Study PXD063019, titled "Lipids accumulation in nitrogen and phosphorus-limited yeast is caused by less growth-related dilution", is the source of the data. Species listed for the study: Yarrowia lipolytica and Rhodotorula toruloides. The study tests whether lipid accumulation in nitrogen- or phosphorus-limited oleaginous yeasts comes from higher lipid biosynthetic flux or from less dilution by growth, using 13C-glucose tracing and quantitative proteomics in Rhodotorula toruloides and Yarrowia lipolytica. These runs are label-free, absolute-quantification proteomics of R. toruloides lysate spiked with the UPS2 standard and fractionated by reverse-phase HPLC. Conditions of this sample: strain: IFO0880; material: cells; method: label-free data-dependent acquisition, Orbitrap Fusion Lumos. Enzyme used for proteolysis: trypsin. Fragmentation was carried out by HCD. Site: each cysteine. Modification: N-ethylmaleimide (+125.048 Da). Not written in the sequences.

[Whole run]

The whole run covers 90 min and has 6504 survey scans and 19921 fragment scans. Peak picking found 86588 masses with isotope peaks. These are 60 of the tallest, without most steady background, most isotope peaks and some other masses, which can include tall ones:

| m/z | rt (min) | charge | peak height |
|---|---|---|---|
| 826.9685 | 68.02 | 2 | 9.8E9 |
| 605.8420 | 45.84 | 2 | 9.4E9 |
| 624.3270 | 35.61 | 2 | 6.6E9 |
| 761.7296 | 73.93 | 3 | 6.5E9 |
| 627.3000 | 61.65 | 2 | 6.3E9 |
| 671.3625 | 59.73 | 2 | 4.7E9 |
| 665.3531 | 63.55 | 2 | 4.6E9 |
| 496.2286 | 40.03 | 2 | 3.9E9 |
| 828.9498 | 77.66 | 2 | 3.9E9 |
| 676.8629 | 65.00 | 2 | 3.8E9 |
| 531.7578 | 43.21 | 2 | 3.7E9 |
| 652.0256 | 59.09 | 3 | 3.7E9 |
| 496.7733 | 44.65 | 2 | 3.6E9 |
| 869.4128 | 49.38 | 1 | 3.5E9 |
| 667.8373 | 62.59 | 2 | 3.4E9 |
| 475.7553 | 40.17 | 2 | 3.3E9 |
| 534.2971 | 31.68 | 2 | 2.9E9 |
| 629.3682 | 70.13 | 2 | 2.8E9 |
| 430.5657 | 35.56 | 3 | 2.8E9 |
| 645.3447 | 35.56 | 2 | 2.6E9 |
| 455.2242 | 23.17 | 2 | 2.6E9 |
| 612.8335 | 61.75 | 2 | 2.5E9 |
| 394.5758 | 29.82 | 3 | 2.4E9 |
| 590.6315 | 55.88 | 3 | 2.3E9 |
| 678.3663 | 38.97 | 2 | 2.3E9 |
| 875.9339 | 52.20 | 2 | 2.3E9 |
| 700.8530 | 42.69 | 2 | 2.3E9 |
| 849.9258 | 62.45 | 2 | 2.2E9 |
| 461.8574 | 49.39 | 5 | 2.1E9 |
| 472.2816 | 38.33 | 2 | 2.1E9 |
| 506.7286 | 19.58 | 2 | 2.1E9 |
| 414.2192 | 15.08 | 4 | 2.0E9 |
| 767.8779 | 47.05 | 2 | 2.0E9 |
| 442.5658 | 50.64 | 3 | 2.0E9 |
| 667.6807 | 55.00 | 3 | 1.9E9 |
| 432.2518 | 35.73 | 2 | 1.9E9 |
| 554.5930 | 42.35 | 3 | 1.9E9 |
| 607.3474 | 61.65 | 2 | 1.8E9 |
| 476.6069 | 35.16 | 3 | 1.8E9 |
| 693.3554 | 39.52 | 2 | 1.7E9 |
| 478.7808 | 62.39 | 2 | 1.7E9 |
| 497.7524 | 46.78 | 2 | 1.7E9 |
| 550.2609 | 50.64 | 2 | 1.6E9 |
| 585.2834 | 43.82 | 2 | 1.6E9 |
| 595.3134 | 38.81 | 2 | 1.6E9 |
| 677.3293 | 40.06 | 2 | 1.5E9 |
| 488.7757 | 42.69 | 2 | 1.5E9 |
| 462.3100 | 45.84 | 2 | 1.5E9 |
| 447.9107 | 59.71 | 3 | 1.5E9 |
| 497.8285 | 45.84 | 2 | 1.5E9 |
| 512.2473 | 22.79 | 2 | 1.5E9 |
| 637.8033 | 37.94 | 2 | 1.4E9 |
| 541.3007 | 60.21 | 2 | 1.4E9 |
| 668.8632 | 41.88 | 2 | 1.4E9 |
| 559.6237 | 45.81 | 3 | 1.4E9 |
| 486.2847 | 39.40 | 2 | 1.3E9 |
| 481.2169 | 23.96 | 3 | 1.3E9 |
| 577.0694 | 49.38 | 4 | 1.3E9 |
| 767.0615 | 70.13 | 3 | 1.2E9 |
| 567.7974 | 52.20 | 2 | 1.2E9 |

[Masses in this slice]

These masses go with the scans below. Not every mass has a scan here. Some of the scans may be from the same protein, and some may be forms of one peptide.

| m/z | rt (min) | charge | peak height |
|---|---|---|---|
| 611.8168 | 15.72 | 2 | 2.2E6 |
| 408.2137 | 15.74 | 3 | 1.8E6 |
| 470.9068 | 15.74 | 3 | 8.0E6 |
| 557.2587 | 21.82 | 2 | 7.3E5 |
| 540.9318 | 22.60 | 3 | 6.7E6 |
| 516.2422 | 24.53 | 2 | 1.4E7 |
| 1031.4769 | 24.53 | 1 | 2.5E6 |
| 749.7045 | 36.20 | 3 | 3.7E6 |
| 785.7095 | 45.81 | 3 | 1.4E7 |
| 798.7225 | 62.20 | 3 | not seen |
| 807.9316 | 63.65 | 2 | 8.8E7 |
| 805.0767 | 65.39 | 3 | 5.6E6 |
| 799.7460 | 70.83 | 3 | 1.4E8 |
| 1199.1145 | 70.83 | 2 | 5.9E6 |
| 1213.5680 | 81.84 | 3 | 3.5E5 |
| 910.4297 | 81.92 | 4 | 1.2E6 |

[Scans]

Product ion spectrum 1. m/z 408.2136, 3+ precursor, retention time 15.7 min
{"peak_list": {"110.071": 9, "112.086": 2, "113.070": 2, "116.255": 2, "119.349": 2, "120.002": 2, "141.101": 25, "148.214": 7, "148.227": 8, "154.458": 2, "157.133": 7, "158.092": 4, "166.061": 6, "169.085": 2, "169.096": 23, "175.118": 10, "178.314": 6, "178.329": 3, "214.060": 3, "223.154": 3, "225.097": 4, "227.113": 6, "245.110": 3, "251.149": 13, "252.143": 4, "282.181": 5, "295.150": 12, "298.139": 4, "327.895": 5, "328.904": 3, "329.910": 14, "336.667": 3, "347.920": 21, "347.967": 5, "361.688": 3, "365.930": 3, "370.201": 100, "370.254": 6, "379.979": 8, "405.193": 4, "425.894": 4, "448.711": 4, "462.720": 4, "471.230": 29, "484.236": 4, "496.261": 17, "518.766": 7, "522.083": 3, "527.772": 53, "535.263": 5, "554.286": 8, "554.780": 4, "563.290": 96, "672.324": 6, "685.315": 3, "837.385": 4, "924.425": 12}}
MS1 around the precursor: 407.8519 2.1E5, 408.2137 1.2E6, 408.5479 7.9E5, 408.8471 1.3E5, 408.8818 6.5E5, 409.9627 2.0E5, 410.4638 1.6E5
Fragment annotation: {"110.071": "imm(H)", "112.086": "imm(R-NH3)", "141.101": "a2", "158.092": "y1-NH3", "169.096": "b2", "175.118": "y1", "225.097": "int. HS", "282.181": "b3", "361.688": "y6-NH3++", "370.201": "y6++", "462.720": "y8-NH3++", "471.230": "y8++", "484.236": "b5", "496.261": "y4", "518.766": "y9-H2O++", "527.772": "y9++", "554.286": "y10-H2O++", "554.780": "y10-NH3++", "563.290": "y10++", "924.425": "y8-NH3"}
Best hit: PAISDSRPHSR
Conf.: 99%

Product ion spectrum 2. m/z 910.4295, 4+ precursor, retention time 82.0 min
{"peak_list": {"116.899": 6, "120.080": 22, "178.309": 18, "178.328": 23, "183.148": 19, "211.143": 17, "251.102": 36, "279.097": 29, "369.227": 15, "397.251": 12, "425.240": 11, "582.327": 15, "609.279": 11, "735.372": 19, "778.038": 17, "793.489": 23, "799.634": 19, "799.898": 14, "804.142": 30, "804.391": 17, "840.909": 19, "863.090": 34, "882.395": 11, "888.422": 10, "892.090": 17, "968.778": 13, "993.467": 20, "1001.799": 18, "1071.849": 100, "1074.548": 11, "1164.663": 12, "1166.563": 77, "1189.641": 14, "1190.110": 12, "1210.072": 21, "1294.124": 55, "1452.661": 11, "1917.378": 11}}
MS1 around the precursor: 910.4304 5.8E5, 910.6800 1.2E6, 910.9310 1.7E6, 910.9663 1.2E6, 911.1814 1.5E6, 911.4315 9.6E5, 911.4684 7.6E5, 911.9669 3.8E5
Fragment annotation: {"120.080": "imm(F)", "183.148": "int. PL-CO", "211.143": "int. PL", "251.102": "a2", "279.097": "b2", "369.227": "y3", "397.251": "y7++", "425.240": "int. PLVD", "582.327": "y10++", "735.372": "b6", "778.038": "y22+++", "793.489": "y7", "804.142": "y31++++", "804.391": "y31++++ isotope", "840.909": "y32++++", "863.090": "y25+++", "892.090": "y26+++", "968.778": "y28+++", "1001.799": "y29+++", "1071.849": "y31+++", "1074.548": "y20++", "1166.563": "y22++", "1210.072": "y23++", "1294.124": "y25++", "1452.661": "y28++"}
Best hit: DYFPLVDDSPASPSSSSSSHTSHSPWSPLLTPPR
Conf.: 90%

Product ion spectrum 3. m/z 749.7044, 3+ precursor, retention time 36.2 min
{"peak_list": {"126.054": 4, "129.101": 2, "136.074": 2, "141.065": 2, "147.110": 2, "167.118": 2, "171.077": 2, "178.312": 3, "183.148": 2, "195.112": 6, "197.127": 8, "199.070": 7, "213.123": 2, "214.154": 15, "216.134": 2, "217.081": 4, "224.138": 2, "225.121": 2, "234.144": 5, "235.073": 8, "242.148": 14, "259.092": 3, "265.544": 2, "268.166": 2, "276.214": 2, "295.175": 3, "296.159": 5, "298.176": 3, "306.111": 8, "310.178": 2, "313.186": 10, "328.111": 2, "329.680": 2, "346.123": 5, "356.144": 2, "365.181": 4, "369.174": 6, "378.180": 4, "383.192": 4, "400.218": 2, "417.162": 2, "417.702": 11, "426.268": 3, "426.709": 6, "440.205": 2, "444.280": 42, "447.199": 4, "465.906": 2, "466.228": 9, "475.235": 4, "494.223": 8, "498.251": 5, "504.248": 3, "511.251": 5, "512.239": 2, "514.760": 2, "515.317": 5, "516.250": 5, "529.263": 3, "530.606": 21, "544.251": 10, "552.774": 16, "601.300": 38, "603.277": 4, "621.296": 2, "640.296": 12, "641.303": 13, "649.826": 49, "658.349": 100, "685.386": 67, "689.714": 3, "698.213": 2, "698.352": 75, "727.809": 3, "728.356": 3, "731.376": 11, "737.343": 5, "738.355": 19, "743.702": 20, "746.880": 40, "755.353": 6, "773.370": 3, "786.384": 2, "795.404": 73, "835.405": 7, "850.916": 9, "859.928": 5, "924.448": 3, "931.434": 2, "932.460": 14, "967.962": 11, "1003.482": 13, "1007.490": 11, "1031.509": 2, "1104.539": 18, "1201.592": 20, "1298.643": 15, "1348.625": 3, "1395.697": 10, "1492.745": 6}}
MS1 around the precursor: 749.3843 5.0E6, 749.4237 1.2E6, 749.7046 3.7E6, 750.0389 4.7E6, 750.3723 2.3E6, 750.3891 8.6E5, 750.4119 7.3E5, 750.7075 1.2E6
Fragment annotation: {"167.118": "int. PP-CO", "195.112": "int. PP", "199.070": "int. SE-H2O", "214.154": "a2", "217.081": "int. SE", "224.138": "b2-H2O", "225.121": "b2-NH3", "242.148": "b2", "259.092": "int. EE", "295.175": "b3-H2O", "296.159": "b3-NH3", "313.186": "b3", "328.111": "int. SEE-H2O", "329.680": "y6++", "346.123": "int. SEE", "356.144": "int. EEP", "383.192": "b4-NH3", "400.218": "b4", "417.162": "int. ASEE", "447.199": "int. PPHD", "504.248": "y9++", "511.251": "b5-H2O", "512.239": "b5-NH3", "529.263": "b5", "544.251": "int. PPPHD", "552.774": "y10++", "601.300": "y11++", "640.296": "b6-H2O", "641.303": "int. PPPPHD", "649.826": "y12++", "658.349": "y6", "698.352": "y13++", "737.343": "b7-H2O", "743.702": "prec-H2O+++", "746.880": "y14++", "755.353": "b7", "773.370": "y7", "795.404": "y15++", "850.916": "y16-H2O++", "859.928": "y16++", "924.448": "y17++", "967.962": "y18++", "1003.482": "y19++", "1007.490": "y9", "1104.539": "y10", "1201.592": "y11", "1298.643": "y12", "1395.697": "y13", "1492.745": "y14"}
Best hit: QLASEEPPPPPPPHDPPTTSR
Conf.: 99%

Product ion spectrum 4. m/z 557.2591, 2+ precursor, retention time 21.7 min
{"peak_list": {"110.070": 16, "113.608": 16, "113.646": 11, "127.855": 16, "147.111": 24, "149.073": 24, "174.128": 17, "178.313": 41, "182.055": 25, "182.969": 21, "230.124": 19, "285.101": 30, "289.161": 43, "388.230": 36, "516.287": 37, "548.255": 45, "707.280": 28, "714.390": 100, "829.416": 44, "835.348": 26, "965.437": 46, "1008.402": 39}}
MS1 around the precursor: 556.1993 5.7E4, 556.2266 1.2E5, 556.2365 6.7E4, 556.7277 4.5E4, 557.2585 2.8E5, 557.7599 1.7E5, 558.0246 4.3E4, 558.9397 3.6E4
Fragment annotation: {"110.070": "imm(H)", "285.101": "b2", "289.161": "y2", "388.230": "y3", "516.287": "y4", "548.255": "prec-H2O++", "714.390": "y6", "829.416": "y7"}
Best hit: M[Oxidation]HDPTQVNR
Conf.: 98%

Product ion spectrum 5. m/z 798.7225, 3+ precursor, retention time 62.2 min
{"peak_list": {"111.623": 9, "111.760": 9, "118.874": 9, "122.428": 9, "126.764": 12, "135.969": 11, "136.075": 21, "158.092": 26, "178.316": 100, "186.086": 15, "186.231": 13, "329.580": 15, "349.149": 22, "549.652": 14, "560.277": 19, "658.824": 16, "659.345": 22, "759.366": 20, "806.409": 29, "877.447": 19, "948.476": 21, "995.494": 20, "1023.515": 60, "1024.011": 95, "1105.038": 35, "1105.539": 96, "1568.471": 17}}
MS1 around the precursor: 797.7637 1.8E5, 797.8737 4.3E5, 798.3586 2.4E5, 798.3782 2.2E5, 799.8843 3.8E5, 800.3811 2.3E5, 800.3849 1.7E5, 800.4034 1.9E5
Fragment annotation: {"136.075": "imm(Y)", "158.092": "a2", "186.086": "b2", "349.149": "b3", "560.277": "y5", "659.345": "y6", "759.366": "b16++", "806.409": "y7", "877.447": "y8", "948.476": "y9", "1023.515": "y21++", "1024.011": "y21++ isotope", "1105.038": "y22++"}
Best hit: NAYGGALRPGEGTAMAAFVAEGQR
Conf.: 90%

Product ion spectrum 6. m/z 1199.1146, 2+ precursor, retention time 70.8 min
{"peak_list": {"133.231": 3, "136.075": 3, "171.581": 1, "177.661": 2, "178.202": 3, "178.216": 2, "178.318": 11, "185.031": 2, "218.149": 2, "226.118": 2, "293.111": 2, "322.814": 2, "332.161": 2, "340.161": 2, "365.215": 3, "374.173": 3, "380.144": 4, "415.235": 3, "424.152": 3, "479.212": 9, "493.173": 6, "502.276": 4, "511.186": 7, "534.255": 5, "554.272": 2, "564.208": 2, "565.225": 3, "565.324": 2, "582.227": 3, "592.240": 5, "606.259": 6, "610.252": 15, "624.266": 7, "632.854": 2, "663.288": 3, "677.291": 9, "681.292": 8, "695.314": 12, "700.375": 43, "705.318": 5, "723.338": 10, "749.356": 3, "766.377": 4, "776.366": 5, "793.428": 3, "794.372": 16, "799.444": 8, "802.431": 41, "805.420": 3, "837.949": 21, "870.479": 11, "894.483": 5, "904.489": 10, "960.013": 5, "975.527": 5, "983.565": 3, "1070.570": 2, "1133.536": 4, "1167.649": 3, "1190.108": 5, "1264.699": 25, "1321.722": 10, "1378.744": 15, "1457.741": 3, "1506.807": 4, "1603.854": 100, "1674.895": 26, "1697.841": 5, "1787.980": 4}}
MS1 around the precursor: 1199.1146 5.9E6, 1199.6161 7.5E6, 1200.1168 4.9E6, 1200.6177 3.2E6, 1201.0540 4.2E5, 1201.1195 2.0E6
Fragment annotation: {"136.075": "imm(Y)", "218.149": "y2", "226.118": "int. PQ", "293.111": "int. YE", "332.161": "b3-H2O", "340.161": "int. PQGG", "365.215": "y3", "374.173": "int. EMI", "380.144": "int. SYE", "424.152": "int. YEM", "479.212": "b4", "502.276": "y4", "511.186": "int. SYEM", "554.272": "int. PTHFA", "592.240": "b5-H2O", "610.252": "b5", "632.854": "y12++", "700.375": "y6", "723.338": "b6", "766.377": "a7", "776.366": "b7-H2O", "793.428": "y16-H2O++", "794.372": "b7", "799.444": "y7", "802.431": "y16++", "837.949": "y17++", "870.479": "y8", "894.483": "y18++", "960.013": "y19++", "983.565": "y9", "1133.536": "b11", "1167.649": "y11", "1190.108": "prec-H2O++", "1264.699": "y12", "1321.722": "y13", "1378.744": "y14", "1506.807": "y15", "1603.854": "y16", "1674.895": "y17", "1697.841": "b17", "1787.980": "y18"}
Best hit: VSYEMIAPQGGPPSIAVPTHFAK
Conf.: 99%

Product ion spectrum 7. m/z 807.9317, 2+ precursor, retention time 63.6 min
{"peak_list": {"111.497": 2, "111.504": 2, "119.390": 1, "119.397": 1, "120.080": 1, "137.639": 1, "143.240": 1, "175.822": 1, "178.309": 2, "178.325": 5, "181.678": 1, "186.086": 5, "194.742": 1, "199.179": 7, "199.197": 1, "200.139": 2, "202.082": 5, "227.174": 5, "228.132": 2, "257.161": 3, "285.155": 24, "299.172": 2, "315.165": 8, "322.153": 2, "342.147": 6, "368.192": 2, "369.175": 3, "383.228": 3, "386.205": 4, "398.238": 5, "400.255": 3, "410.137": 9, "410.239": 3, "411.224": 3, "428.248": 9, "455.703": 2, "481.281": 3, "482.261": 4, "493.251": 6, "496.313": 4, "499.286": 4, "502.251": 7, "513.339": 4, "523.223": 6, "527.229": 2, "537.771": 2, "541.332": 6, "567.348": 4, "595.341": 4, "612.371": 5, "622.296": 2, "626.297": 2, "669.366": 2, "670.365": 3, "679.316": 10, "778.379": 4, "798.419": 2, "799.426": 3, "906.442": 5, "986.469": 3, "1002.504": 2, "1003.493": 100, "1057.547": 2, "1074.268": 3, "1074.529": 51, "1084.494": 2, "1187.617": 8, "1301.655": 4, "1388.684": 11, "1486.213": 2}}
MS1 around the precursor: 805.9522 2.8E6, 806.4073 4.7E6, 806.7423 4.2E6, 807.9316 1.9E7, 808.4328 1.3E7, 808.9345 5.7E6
Fragment annotation: {"120.080": "imm(F)", "199.179": "a2", "200.139": "int. NI-CO", "202.082": "int. SN", "227.174": "b2", "228.132": "int. NI", "285.155": "int. QVG", "299.172": "int. NIA", "315.165": "int. LSN", "386.205": "int. SNIA", "400.255": "a4", "410.239": "b4-H2O", "411.224": "b4-NH3", "428.248": "b4", "493.251": "y4", "502.251": "y9++", "513.339": "a5", "537.771": "y10++", "541.332": "b5", "595.341": "b6-NH3", "612.371": "b6", "622.296": "y5", "679.316": "y6", "778.379": "y7", "799.426": "prec-NH3++", "906.442": "y8", "986.469": "y9-NH3", "1003.493": "y9", "1074.529": "y10", "1187.617": "y11", "1301.655": "y12", "1388.684": "y13"}
Best hit: LLSNIAPQVGEGFNR
Conf.: 99%

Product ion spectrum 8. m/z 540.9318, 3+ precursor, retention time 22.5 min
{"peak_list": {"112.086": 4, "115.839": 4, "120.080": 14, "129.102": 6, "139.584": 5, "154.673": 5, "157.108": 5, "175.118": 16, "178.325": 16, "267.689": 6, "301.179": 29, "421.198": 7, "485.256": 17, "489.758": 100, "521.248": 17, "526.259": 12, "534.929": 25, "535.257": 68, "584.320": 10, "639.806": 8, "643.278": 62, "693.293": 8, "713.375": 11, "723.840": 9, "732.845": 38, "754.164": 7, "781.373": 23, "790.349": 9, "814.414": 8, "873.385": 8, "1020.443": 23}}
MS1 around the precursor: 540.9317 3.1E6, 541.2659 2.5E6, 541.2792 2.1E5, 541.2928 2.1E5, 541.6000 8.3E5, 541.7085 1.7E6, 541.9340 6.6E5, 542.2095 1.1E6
Fragment annotation: {"112.086": "imm(R-NH3)", "120.080": "imm(F)", "157.108": "y1-H2O", "175.118": "y1", "301.179": "y5++", "485.256": "y4-NH3", "489.758": "y8++", "534.929": "prec-H2O+++", "535.257": "prec-NH3+++", "584.320": "y5-NH3", "639.806": "y11++", "643.278": "b6", "713.375": "y6-NH3", "723.840": "b13++", "732.845": "y13++", "790.349": "b7", "814.414": "y7-NH3", "873.385": "b8-H2O", "1020.443": "b9"}
Best hit: RGEGQDFTEVGNRR
Conf.: 90%

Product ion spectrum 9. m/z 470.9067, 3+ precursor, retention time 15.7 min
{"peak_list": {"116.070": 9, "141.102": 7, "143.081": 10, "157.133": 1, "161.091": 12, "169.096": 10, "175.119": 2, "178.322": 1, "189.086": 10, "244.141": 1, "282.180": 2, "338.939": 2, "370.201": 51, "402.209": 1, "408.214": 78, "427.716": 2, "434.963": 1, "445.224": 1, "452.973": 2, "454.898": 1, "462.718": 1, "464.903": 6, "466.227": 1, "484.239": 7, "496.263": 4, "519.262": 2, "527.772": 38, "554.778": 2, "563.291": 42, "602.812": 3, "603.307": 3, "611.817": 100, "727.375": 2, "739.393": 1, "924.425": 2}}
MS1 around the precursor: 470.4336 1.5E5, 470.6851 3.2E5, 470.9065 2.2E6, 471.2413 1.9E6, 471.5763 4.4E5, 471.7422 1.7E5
Relative to scan 1, this peptide measures about 188.08 Da heavier. The two peak together, so the shorter may have broken off the longer in the ion source. The peaks in common include that scan's y1, y4, y6++, y9++ and y10++.
Fragment annotation: {"141.102": "int. PA-CO", "161.091": "a2", "169.096": "int. PA", "175.119": "y1", "189.086": "b2", "244.141": "y2-H2O", "282.180": "int. PAI", "370.201": "y6++", "408.214": "y11+++", "427.716": "y7++", "462.718": "y8-NH3++", "464.903": "prec-H2O+++", "484.239": "int. PAISD", "496.263": "y4", "519.262": "y9-NH3++", "527.772": "y9++", "554.778": "y10-NH3++", "563.291": "y10++", "602.812": "y11-H2O++", "603.307": "y11-NH3++", "611.817": "y11++", "739.393": "y6", "924.425": "y8-NH3"}
Best hit: STPAISDSRPHSR
Conf.: 99%

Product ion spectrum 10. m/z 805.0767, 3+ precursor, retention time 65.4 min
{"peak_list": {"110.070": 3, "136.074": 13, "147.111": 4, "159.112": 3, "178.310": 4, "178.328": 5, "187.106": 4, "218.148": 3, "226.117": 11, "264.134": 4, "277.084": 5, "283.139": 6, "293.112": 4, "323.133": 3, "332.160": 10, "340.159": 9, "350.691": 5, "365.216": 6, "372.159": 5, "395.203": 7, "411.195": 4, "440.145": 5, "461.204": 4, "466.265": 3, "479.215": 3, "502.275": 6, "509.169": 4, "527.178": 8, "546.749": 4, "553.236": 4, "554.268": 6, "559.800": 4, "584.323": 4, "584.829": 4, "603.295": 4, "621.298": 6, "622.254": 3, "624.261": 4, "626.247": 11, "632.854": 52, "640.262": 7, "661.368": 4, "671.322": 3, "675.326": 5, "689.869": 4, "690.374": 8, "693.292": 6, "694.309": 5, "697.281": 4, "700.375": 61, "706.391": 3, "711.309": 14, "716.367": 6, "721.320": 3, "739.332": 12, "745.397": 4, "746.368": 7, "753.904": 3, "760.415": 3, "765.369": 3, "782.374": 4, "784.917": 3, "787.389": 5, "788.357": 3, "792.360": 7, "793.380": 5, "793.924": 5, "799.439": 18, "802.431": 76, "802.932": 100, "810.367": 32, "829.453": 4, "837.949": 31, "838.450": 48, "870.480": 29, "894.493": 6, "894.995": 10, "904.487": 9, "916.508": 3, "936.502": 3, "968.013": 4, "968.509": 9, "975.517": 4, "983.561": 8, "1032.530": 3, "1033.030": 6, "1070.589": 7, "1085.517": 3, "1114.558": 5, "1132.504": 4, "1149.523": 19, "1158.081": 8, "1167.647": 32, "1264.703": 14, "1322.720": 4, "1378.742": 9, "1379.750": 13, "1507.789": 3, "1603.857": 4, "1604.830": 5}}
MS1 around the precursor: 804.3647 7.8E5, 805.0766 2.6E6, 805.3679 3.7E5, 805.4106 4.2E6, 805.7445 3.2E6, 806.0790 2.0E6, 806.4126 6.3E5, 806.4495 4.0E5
Against scan 6, this peptide measures about 15.99 Da heavier. Shared peaks include scan 6's y11, y12, y12++, y14, y16, y16++, y17++ and y18++. Moved by the same mass, divided by the ion's charge: scan 6's b5 to 626.247, b6 to 739.332, b7 to 810.367, b11 to 1149.523, y19++ to 968.013.
Fragment annotation: {"110.070": "imm(H)", "136.074": "imm(Y)", "147.111": "y1", "159.112": "a2", "187.106": "b2", "218.148": "y2", "226.117": "int. PQ", "277.084": "int. EM[Oxidation]", "283.139": "int. PQG", "293.112": "int. YE", "332.160": "b3-H2O", "340.159": "int. PQGG", "350.691": "y6++", "365.216": "y3", "440.145": "int. YEM[Oxidation]", "461.204": "b4-H2O", "466.265": "int. PPSIA", "479.215": "b4", "502.275": "y4", "527.178": "int. SYEM[Oxidation]", "554.268": "int. PTHFA", "584.323": "y11++", "584.829": "y11++ isotope", "626.247": "b5", "632.854": "y12++", "661.368": "y13++", "689.869": "y14++", "700.375": "y6", "721.320": "b6-H2O", "739.332": "b6", "745.397": "y15-NH3++", "746.368": "b7-CH4SO", "753.904": "y15++", "782.374": "a7", "792.360": "b7-H2O", "793.924": "y16-NH3++", "799.439": "y7", "802.431": "y16++", "802.932": "y16++ isotope", "810.367": "b7", "837.949": "y17++", "838.450": "y17++ isotope", "870.480": "y8", "894.493": "y18++", "894.995": "y18++ isotope", "968.013": "y19++", "968.509": "y19++ isotope", "983.561": "y9", "1032.530": "y20++", "1033.030": "y20++ isotope", "1070.589": "y10", "1085.517": "b11-CH4SO", "1132.504": "b11-NH3", "1149.523": "b11", "1167.647": "y11", "1264.703": "y12", "1378.742": "y14", "1379.750": "y14 isotope", "1603.857": "y16"}
Best hit: VSYEM[Oxidation]IAPQGGPPSIAVPTHFAK
Conf.: 99%

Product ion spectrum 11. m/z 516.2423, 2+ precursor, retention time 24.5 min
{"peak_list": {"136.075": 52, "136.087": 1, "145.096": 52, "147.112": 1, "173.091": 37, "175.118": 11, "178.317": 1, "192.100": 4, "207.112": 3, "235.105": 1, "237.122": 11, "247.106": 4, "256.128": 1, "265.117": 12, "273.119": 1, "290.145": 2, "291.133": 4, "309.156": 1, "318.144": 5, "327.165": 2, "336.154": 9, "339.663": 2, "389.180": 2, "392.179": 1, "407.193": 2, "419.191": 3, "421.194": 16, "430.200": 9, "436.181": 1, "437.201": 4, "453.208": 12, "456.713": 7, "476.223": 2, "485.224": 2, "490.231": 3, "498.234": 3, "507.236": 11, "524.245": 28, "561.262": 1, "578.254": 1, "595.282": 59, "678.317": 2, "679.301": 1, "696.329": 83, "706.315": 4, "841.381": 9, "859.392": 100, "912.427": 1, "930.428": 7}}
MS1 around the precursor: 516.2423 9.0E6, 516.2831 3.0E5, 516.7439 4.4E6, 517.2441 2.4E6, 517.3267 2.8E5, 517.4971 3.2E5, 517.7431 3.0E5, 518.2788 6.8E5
Fragment annotation: {"136.075": "imm(Y)", "145.096": "a2", "173.091": "b2", "175.118": "y1", "207.112": "int. AY-CO", "235.105": "int. AY", "237.122": "int. YT-CO", "247.106": "int. YT-H2O", "265.117": "int. YT", "273.119": "y2-NH3", "290.145": "y2", "318.144": "b3-H2O", "336.154": "b3", "339.663": "y6-H2O++", "407.193": "int. AYTA", "419.191": "b4-H2O", "421.194": "y7-H2O++", "430.200": "y7++", "436.181": "y3-NH3", "437.201": "b4", "453.208": "y3", "456.713": "y8-H2O++", "490.231": "b5-H2O", "507.236": "prec-H2O++", "524.245": "y4", "561.262": "b6-H2O", "578.254": "y5-NH3", "595.282": "y5", "678.317": "y6-H2O", "679.301": "y6-NH3", "696.329": "y6", "841.381": "y7-H2O", "859.392": "y7", "930.428": "y8"}
Best hit: TAYTAAYDR
Conf.: 99%

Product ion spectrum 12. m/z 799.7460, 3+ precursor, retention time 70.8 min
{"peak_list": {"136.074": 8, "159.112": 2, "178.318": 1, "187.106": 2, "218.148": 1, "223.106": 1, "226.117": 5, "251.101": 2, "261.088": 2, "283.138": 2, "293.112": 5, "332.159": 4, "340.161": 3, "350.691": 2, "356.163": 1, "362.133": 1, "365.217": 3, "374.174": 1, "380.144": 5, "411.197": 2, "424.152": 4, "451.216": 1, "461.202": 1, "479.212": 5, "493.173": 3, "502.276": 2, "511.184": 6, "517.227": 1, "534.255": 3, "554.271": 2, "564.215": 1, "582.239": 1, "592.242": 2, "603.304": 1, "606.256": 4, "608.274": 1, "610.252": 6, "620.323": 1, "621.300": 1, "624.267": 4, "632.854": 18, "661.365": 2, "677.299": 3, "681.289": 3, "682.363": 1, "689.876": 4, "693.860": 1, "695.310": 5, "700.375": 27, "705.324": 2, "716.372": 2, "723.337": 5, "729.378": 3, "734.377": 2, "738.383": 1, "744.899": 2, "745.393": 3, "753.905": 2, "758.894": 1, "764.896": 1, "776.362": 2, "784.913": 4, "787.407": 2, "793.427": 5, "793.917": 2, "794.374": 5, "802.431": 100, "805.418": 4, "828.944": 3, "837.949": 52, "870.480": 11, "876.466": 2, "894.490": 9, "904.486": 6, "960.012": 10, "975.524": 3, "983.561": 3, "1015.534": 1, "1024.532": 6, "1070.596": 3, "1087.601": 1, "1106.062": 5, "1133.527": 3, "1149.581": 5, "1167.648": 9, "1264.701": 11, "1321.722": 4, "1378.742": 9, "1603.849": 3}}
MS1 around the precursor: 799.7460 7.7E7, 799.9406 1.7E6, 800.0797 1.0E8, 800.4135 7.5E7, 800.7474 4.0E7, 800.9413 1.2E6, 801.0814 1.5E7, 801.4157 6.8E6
Same neutral mass as scan 6, in a different charge state and at about the same time. The peaks in common include that scan's y12++, y13, y14, y16, y16++, y17++, y18++ and y19++.
Fragment annotation: {"136.074": "imm(Y)", "159.112": "a2", "187.106": "b2", "218.148": "y2", "223.106": "int. SY-CO", "226.117": "int. PQ", "251.101": "int. SY", "261.088": "int. EM", "283.138": "int. PQG", "293.112": "int. YE", "332.159": "b3-H2O", "340.161": "int. PQGG", "350.691": "y6++", "356.163": "int. EMI-H2O", "362.133": "int. SYE-H2O", "365.217": "y3", "374.174": "int. EMI", "380.144": "int. SYE", "424.152": "int. YEM", "451.216": "a4", "461.202": "b4-H2O", "479.212": "b4", "502.276": "y4", "511.184": "int. SYEM", "554.271": "int. PTHFA", "592.242": "b5-H2O", "610.252": "b5", "632.854": "y12++", "661.365": "y13++", "682.363": "y6-H2O", "689.876": "y14++", "700.375": "y6", "705.324": "b6-H2O", "723.337": "b6", "744.899": "y15-H2O++", "745.393": "y15-NH3++", "753.905": "y15++", "776.362": "b7-H2O", "793.427": "y16-H2O++", "793.917": "y16-NH3++", "794.374": "b7", "802.431": "y16++", "828.944": "y17-H2O++", "837.949": "y17++", "870.480": "y8", "894.490": "y18++", "960.012": "y19++", "983.561": "y9", "1015.534": "y20-H2O++", "1024.532": "y20++", "1070.596": "y10", "1106.062": "y21++", "1133.527": "b11", "1149.581": "y22++", "1167.648": "y11", "1264.701": "y12", "1321.722": "y13", "1378.742": "y14", "1603.849": "y16"}
Best hit: VSYEMIAPQGGPPSIAVPTHFAK
Conf.: 99%

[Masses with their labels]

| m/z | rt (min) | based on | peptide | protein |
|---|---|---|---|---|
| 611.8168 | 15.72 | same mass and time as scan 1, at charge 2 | PAISDSRPHSR | RHTO0S26e00848g1_1 (A0A061BHC5) |
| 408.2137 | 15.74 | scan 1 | PAISDSRPHSR | RHTO0S26e00848g1_1 (A0A061BHC5) |
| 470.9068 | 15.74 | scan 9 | STPAISDSRPHSR | RHTO0S26e00848g1_1 (A0A061BHC5) |
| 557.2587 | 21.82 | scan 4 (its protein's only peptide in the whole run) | M[Oxidation]HDPTQVNR | peptide-methionine (S)-S-oxide reductase (A0A2T0A553) (rests on one peptide) |
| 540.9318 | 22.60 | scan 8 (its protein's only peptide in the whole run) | RGEGQDFTEVGNRR | RHTO0S08e02674g1_1 (A0A061B174) (rests on one peptide) |
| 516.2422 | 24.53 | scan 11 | TAYTAAYDR | Endonuclease (A0A061BN16) |
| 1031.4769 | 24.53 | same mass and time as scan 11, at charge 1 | TAYTAAYDR | Endonuclease (A0A061BN16) |
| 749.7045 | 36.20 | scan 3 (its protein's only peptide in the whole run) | QLASEEPPPPPPPHDPPTTSR | BY PROTMAP: gi|472584852|gb|EMS22427.1| guanine nucleotide exchange factor Vps9 [Rhodosporidium toruloides NP11] (A0A0K3CRA5) (rests on one peptide) |
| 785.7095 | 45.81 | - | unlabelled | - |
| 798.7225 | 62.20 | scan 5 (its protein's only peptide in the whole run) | NAYGGALRPGEGTAMAAFVAEGQR | BY PROTMAP: gi|342319625|gb|EGU11572.1| Importin [Rhodotorula glutinis ATCC 204091] (A0A0K3CEL4) (rests on one peptide) |
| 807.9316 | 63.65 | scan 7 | LLSNIAPQVGEGFNR | Endonuclease (A0A061BN16) |
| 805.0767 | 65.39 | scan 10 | VSYEM[Oxidation]IAPQGGPPSIAVPTHFAK | Endonuclease (A0A061BN16) |
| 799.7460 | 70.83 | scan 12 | VSYEMIAPQGGPPSIAVPTHFAK | Endonuclease (A0A061BN16) |
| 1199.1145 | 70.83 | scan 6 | VSYEMIAPQGGPPSIAVPTHFAK | Endonuclease (A0A061BN16) |
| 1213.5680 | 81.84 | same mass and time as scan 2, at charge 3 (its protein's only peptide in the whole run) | DYFPLVDDSPASPSSSSSSHTSHSPWSPLLTPPR | FGENESH: predicted gene_2.711 protein (A0A0K3CER0) (rests on one peptide) |
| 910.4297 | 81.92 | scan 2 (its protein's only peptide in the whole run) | DYFPLVDDSPASPSSSSSSHTSHSPWSPLLTPPR | FGENESH: predicted gene_2.711 protein (A0A0K3CER0) (rests on one peptide) |

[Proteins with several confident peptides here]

- Scans 1 and 9: 2 peptides of RHTO0S26e00848g1_1 (RHTO0S_26e00848g, A0A061BHC5). These scans cover residues 353-365 of its 463 residues.
- Scans 6, 7, 10, 11 and 12: 3 peptides of Endonuclease (RHTO0S_18e00562g, A0A061BN16). These scans cover residues 92-100, 174-188 and 229-251 of its 360 residues.